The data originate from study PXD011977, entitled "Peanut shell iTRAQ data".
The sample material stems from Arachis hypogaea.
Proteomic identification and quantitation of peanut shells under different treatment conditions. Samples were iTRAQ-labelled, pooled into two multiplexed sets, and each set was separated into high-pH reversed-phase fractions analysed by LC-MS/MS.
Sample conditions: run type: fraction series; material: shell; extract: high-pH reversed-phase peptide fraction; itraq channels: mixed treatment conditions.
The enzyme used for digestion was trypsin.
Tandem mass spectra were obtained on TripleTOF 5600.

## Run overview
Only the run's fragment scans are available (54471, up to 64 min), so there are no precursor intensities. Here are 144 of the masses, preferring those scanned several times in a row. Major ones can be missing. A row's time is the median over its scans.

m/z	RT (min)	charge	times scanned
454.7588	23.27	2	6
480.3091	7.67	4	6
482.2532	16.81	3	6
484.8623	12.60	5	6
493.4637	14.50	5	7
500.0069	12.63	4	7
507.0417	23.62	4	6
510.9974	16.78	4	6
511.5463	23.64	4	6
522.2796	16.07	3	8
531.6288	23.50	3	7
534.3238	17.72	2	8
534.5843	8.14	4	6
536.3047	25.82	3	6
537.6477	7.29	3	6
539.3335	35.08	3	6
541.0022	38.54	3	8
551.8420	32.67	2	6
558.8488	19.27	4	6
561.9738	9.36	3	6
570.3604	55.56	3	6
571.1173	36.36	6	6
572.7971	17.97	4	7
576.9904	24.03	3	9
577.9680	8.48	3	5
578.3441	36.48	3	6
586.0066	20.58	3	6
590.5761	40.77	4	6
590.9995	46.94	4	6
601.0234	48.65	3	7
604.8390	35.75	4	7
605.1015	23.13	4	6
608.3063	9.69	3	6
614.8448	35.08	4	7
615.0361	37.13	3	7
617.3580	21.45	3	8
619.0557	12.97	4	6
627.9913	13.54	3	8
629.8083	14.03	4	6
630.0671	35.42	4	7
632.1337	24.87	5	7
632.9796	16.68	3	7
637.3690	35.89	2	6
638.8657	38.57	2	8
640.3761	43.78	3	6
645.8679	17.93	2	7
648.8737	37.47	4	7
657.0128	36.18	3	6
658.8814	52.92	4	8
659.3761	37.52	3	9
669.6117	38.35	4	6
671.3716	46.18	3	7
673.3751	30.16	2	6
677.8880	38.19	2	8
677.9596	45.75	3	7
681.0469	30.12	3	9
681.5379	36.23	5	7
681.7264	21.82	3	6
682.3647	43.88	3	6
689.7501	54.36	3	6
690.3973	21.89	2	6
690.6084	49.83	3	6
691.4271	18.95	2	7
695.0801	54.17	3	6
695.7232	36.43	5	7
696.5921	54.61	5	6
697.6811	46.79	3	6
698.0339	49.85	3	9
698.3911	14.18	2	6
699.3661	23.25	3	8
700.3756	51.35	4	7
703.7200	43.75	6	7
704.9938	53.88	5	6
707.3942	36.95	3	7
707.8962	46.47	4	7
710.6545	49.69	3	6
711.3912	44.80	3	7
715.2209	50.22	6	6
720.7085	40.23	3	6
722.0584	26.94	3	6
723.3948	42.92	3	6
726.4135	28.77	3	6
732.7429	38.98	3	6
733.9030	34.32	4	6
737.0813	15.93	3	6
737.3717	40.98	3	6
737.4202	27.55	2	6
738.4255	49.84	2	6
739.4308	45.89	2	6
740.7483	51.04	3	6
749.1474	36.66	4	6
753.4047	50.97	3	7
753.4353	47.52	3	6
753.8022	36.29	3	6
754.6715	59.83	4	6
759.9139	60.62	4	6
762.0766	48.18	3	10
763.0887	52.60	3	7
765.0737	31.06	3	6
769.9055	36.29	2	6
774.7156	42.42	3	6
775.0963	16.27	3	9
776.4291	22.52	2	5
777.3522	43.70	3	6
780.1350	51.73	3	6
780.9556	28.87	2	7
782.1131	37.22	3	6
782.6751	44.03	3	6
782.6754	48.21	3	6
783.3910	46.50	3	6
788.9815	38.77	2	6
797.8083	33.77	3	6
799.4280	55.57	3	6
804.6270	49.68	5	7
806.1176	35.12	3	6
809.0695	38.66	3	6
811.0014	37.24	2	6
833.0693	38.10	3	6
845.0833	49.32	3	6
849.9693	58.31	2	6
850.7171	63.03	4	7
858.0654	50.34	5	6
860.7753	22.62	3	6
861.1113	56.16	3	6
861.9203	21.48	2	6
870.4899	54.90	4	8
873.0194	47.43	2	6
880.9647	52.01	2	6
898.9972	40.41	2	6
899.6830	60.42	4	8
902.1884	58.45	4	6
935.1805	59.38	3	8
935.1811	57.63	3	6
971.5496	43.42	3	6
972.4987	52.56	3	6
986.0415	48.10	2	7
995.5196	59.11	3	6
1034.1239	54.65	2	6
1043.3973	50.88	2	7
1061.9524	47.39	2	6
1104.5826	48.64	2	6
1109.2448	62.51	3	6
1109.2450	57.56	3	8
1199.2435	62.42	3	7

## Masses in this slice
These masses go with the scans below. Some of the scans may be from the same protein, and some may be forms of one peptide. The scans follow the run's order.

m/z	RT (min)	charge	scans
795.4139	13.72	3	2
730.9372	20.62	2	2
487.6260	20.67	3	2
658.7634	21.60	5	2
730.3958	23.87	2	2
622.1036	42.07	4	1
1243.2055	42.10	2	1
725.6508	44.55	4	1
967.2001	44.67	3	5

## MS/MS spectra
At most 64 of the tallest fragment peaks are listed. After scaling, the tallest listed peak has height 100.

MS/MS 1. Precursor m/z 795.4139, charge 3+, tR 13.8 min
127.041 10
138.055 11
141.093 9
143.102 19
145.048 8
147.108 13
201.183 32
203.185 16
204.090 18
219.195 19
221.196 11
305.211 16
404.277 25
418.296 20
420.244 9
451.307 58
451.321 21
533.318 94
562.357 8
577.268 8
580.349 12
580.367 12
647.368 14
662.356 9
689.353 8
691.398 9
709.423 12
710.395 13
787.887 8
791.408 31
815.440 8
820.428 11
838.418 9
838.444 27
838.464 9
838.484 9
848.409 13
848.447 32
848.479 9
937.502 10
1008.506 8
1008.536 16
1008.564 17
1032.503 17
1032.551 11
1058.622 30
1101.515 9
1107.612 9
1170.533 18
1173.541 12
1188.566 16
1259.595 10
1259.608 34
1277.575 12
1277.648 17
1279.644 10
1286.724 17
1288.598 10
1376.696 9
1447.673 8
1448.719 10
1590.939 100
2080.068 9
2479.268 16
Peak annotations: [(305.211, "tag ion"), (404.277, "b1"), (451.321, "y1"), (533.318, "b2"), (562.357, "y2-H2O"), (580.367, "y2"), (662.356, "b3"), (691.398, "y3-H2O"), (791.408, "b4"), (820.428, "y4-H2O"), (838.444, "y4"), (848.447, "b5"), (937.502, "y5"), (1008.564, "y6"), (1032.503, "b7"), (1101.515, "b8-H2O"), (1107.612, "y7"), (1188.566, "b9-H2O"), (1259.608, "b10-H2O"), (1376.696, "b11")]
Shortlist:
  [iTRAQ8plex]-VEEEGPSSSAVAVEEEK[iTRAQ8plex] | very strong

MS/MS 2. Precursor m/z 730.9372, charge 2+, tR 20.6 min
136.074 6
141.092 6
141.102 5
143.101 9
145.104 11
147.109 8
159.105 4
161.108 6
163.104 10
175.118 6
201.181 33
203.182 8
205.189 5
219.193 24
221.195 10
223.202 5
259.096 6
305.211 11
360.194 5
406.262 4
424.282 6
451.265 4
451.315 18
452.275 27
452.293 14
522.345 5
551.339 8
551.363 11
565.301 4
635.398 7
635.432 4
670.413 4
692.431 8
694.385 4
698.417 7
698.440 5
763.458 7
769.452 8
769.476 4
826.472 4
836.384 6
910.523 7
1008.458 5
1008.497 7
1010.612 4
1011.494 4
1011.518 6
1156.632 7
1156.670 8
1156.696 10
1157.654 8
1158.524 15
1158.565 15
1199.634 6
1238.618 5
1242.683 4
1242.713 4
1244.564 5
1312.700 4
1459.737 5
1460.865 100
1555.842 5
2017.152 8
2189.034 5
Peak annotations: [(305.211, "tag ion"), (424.282, "a1"), (451.315, "y1"), (452.275, "b1"), (551.339, "b2"), (635.398, "y3"), (670.413, "a3"), (698.417, "b3"), (763.458, "y5"), (769.452, "b4"), (826.472, "b5"), (910.523, "y6"), (1460.865, "parent")]
Shortlist:
  [iTRAQ8plex]-FVFAGPSK[iTRAQ8plex] | very strong

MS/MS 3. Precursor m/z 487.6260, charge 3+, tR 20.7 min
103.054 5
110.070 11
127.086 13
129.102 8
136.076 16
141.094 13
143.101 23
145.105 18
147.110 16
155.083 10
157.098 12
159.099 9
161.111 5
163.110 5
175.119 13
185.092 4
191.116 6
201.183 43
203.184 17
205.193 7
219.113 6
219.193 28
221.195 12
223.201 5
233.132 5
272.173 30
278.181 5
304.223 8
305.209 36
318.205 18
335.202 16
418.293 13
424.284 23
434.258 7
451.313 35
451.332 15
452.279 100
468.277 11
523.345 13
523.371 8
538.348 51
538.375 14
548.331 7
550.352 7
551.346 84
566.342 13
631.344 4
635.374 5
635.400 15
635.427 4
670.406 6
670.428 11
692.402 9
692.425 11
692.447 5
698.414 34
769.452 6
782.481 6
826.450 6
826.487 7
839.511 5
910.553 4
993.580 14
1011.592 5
Same neutral mass as scan 2, in a different charge state and at about the same time. The peaks in common include that scan's b1, b2, b3, b4, y1 and y3.
Peak annotations: [(127.086, "int(GP-CO)"), (155.083, "int(GP)"), (157.098, "int(PS-CO)"), (185.092, "int(PS)"), (191.116, "int(FA-CO)"), (219.113, "int(FA)"), (305.209, "tag ion"), (318.205, "y3²⁺"), (424.284, "a1"), (451.313, "y1"), (452.279, "b1"), (538.348, "y2"), (551.346, "b2"), (635.400, "y3"), (670.428, "a3"), (692.425, "y4"), (698.414, "b3"), (769.452, "b4")]
Shortlist:
  [iTRAQ8plex]-FVFAGPSK[iTRAQ8plex] | very strong

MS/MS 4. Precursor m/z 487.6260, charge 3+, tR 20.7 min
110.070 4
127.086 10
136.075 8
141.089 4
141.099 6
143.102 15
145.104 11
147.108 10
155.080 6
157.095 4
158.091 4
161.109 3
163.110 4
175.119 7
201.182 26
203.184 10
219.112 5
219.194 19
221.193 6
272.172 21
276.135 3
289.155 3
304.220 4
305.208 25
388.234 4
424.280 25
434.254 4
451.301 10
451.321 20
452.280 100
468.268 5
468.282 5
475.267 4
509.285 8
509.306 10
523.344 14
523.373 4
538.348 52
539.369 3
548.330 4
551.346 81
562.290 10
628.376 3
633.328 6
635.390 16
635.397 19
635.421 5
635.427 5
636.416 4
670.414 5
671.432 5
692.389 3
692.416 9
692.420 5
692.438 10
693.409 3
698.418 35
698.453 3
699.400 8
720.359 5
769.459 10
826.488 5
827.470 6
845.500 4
Same precursor as scan 3 and at about the same time. Recurring here: scan 3's b1, b2, b3, b4, y1, y2, y3 and y4.
Peak annotations: [(127.086, "int(GP-CO)"), (155.080, "int(GP)"), (219.112, "int(FA)"), (276.135, "int(FAG)"), (424.280, "a1"), (451.321, "y1"), (452.280, "b1"), (523.344, "a2"), (538.348, "y2"), (551.346, "b2"), (635.397, "y3"), (670.414, "a3"), (692.420, "y4"), (698.418, "b3"), (769.459, "b4"), (826.488, "b5")]
Shortlist:
  [iTRAQ8plex]-FVFAGPSK[iTRAQ8plex] | very strong

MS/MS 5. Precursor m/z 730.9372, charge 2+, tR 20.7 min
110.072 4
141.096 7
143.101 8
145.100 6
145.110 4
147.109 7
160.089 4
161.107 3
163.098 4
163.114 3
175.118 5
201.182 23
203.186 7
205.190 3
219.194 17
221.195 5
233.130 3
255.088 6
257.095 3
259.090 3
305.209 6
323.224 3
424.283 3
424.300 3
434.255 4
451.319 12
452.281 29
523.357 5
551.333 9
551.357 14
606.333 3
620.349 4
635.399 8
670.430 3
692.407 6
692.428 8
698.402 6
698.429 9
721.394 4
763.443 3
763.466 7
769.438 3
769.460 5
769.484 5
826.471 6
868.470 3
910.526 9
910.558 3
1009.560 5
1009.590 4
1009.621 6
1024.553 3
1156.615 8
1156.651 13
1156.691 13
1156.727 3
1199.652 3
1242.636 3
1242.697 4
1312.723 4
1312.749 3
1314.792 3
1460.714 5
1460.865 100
The same precursor as scan 2 and at about the same time. The peaks in common include that scan's b1, b3, b4, b5, y1, y3, y5 and y6.
Peak annotations: [(424.283, "a1"), (451.319, "y1"), (452.281, "b1"), (523.357, "a2"), (551.357, "b2"), (635.399, "y3"), (670.430, "a3"), (692.428, "y4"), (698.429, "b3"), (763.466, "y5"), (769.460, "b4"), (826.471, "b5"), (910.526, "y6"), (1009.590, "y7"), (1460.865, "parent")]
Shortlist:
  [iTRAQ8plex]-FVFAGPSK[iTRAQ8plex] | very strong

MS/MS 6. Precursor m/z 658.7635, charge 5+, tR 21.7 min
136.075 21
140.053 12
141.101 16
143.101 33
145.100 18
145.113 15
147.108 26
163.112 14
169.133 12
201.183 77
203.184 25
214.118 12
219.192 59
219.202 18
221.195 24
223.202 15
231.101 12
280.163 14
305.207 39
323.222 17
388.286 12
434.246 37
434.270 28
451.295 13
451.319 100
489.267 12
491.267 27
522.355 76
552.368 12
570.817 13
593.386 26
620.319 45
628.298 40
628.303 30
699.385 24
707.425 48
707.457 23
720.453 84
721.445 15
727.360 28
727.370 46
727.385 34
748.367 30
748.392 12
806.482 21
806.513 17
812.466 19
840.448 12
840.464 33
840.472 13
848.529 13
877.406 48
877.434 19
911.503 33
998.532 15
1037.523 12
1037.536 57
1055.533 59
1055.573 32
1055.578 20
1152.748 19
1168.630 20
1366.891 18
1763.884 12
Peak annotations: [(451.319, "y1"), (491.267, "b2"), (552.368, "y2"), (620.319, "b3"), (720.453, "y4"), (748.367, "b4"), (848.529, "y10²⁺"), (877.434, "b5"), (1152.748, "y5"), (1366.891, "y7")]
Shortlist:
  [iTRAQ8plex]-EGEQEFSTADPVTEVTIK[iTRAQ8plex]PATK[iTRAQ8plex] | strong

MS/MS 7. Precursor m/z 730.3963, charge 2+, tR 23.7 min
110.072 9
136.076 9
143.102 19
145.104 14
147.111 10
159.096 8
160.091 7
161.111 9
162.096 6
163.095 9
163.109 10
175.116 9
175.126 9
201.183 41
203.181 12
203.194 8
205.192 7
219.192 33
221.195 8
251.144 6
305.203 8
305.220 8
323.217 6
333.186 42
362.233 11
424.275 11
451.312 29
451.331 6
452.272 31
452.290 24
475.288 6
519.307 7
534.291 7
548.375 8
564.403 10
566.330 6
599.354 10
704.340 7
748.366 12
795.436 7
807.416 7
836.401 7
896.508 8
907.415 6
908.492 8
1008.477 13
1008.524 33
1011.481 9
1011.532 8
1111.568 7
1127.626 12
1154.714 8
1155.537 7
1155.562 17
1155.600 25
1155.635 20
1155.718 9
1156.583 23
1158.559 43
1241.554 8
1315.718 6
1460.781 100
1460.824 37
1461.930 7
Peak annotations: [(175.116, "y1"), (333.186, "y3"), (452.272, "b1"), (599.354, "b2"), (748.366, "y7"), (1008.524, "y9"), (1127.626, "b7")]
Shortlist:
  [iTRAQ8plex]-FFITQADTGR | very strong

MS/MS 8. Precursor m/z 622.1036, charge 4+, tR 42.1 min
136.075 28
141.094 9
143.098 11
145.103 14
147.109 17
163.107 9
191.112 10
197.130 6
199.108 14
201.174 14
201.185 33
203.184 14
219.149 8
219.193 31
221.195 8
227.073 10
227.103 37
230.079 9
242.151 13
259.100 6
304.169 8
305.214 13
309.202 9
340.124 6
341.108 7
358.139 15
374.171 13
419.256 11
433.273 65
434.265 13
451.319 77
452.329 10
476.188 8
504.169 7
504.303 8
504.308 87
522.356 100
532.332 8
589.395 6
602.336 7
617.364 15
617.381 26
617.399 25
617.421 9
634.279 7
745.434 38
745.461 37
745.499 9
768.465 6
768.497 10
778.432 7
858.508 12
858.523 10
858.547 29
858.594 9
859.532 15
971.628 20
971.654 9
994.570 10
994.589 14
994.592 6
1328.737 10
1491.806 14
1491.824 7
Peak annotations: [(136.075, "imm(Y)"), (199.108, "int(PE-CO)"), (227.103, "int(PE)"), (230.079, "int(DN)"), (242.151, "int(LQ)"), (305.214, "tag ion"), (358.139, "int(QDN)"), (374.171, "int(PEF)"), (433.273, "b1"), (451.319, "y1"), (504.308, "b2"), (522.356, "y2"), (589.395, "a3"), (617.399, "b3"), (745.461, "b4"), (768.497, "y4"), (858.547, "b5"), (971.628, "b6"), (994.589, "y6"), (1328.737, "b9"), (1491.806, "b10")]
Shortlist:
  [iTRAQ8plex]-QALQLLQDNYPEFVAK[iTRAQ8plex] | very strong

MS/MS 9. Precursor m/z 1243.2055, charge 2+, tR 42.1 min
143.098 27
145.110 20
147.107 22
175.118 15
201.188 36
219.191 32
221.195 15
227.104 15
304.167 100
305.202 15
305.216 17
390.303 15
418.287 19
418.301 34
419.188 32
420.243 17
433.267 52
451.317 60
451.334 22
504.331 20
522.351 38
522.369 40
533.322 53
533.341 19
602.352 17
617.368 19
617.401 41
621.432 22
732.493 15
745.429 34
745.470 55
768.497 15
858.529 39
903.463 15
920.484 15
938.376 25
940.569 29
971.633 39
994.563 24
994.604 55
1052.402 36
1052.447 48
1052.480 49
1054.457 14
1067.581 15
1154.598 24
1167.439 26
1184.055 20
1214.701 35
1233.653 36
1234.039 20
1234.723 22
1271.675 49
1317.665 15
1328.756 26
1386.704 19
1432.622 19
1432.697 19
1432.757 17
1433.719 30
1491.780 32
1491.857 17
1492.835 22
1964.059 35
The same neutral mass as scan 8, at another charge and at about the same time. Shared peaks include that scan's b3, b5, b6, b9, y1, y2, y4 and y6.
Peak annotations: [(433.267, "b1"), (451.317, "y1"), (522.351, "y2"), (617.401, "b3"), (621.432, "y3"), (768.497, "y4"), (858.529, "b5"), (971.633, "b6"), (994.604, "y6"), (1214.701, "b8"), (1271.675, "y8"), (1328.756, "b9"), (1386.704, "y9"), (1964.059, "b14")]
Shortlist:
  [iTRAQ8plex]-QALQLLQDNYPEFVAK[iTRAQ8plex] | very strong

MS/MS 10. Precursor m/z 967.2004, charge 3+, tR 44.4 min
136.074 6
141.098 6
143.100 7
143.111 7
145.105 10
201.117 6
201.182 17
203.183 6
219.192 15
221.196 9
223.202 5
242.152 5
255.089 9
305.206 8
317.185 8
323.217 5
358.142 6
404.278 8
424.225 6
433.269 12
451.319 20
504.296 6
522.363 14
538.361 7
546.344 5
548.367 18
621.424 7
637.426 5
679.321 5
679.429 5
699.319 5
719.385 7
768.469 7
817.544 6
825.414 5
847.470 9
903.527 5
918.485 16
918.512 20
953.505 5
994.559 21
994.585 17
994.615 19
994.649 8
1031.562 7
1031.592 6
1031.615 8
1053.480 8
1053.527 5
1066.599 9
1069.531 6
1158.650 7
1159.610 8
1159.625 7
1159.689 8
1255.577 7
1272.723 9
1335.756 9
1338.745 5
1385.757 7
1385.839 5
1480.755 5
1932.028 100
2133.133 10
Compared with scan 9, the neutral mass is about 414.18 Da heavier. The peaks in common include that scan's b1, y1, y2, y3 and y6. Shifted by that mass: scan 9's b3 to 1031.592 (b7 here), b5 to 1272.723 (b9 here).
Peak annotations: [(136.074, "imm(Y)"), (433.269, "b1"), (451.319, "y1"), (522.363, "y2"), (621.424, "y3"), (719.385, "b4"), (847.470, "b5"), (918.485, "b6"), (994.585, "y6"), (1031.592, "b7"), (1159.625, "b8"), (1272.723, "b9")]
Shortlist:
  [iTRAQ8plex]-QATNQALQLLQDNYPEFVAK[iTRAQ8plex] | very strong

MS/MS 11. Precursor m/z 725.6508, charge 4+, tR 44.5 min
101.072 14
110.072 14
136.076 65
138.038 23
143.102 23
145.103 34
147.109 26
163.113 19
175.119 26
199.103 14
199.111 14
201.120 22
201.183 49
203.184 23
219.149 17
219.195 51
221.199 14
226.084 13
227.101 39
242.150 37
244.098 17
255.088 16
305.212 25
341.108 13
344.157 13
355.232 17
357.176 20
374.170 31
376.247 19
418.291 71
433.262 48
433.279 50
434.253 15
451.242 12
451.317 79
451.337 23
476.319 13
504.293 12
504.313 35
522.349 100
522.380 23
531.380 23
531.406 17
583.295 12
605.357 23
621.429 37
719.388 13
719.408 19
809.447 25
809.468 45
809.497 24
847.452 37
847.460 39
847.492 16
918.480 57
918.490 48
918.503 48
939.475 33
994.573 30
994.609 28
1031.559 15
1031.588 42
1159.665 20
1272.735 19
Same neutral mass as scan 10, at another charge and at about the same time. Recurring here: that scan's b1, b5, b6, b7, b9, y1, y3 and y6.
Peak annotations: [(101.072, "imm(Q)"), (136.076, "imm(Y)"), (305.212, "tag ion"), (344.157, "int(TNQ)"), (357.176, "int(LQD)"), (374.170, "int(PEF)"), (433.279, "b1"), (451.317, "y1"), (476.319, "a2"), (504.313, "b2"), (522.349, "y2"), (605.357, "b3"), (621.429, "y3"), (719.408, "b4"), (847.460, "b5"), (918.490, "b6"), (994.573, "y6"), (1031.588, "b7"), (1159.665, "b8"), (1272.735, "b9")]
Shortlist:
  [iTRAQ8plex]-QATNQALQLLQDNYPEFVAK[iTRAQ8plex] | very strong

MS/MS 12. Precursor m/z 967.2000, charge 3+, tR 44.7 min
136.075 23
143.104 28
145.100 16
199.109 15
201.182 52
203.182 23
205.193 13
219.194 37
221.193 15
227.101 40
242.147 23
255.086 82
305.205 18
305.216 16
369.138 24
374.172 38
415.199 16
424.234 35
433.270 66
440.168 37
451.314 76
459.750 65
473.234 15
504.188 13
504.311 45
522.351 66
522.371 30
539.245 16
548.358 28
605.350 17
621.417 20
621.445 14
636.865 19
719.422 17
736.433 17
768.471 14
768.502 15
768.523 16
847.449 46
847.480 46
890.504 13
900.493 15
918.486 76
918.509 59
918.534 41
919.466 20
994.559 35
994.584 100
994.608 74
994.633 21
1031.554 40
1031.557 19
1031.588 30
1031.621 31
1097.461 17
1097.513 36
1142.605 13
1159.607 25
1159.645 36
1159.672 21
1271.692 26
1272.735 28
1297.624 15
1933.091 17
The same precursor as scan 10 and at about the same time. Shared peaks include that scan's b6, b7, b8, b9, y1, y2, y3 and y6.
Peak annotations: [(136.075, "imm(Y)"), (374.172, "int(PEF)"), (433.270, "b1"), (451.314, "y1"), (504.311, "b2"), (522.351, "y2"), (605.350, "b3"), (621.417, "y3"), (768.502, "y4"), (847.449, "b5"), (890.504, "a6"), (900.493, "b6-H2O"), (918.486, "b6"), (994.584, "y6"), (1031.588, "b7"), (1142.605, "b8-NH3"), (1159.645, "b8"), (1271.692, "y8"), (1272.735, "b9")]
Shortlist:
  [iTRAQ8plex]-QATNQALQLLQDNYPEFVAK[iTRAQ8plex] | very strong

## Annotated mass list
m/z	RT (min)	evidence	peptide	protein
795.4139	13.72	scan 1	[iTRAQ8plex]-VEEEGPSSSAVAVEEEK[iTRAQ8plex]	Patellin-3 (A0A445E1H1)
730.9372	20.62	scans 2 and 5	[iTRAQ8plex]-FVFAGPSK[iTRAQ8plex]	Patellin-3 (A0A445E1H1)
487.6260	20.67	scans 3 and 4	[iTRAQ8plex]-FVFAGPSK[iTRAQ8plex]	Patellin-3 (A0A445E1H1)
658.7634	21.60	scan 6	[iTRAQ8plex]-EGEQEFSTADPVTEVTIK[iTRAQ8plex]PATK[iTRAQ8plex]	Patellin-3 (A0A445E1H1)
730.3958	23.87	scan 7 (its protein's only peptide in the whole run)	[iTRAQ8plex]-FFITQADTGR	ACT domain-containing protein ACR (A0A6B9VCD4) (rests on one peptide)
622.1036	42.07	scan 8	[iTRAQ8plex]-QALQLLQDNYPEFVAK[iTRAQ8plex]	Patellin-3 (A0A445E1H1)
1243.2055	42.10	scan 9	[iTRAQ8plex]-QALQLLQDNYPEFVAK[iTRAQ8plex]	Patellin-3 (A0A445E1H1)
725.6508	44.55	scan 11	[iTRAQ8plex]-QATNQALQLLQDNYPEFVAK[iTRAQ8plex]	Patellin-3 (A0A445E1H1)
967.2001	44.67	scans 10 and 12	[iTRAQ8plex]-QATNQALQLLQDNYPEFVAK[iTRAQ8plex]	Patellin-3 (A0A445E1H1)

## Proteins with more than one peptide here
- Scans 1, 2, 3, 4, 5, 6, 8, 9, 10, 11 and 12: 5 peptides of Patellin-3 (Ahy_A03g015856, A0A445E1H1). These scans cover residues 250-266, 429-448, 477-484 and 508-529 of its 622 residues.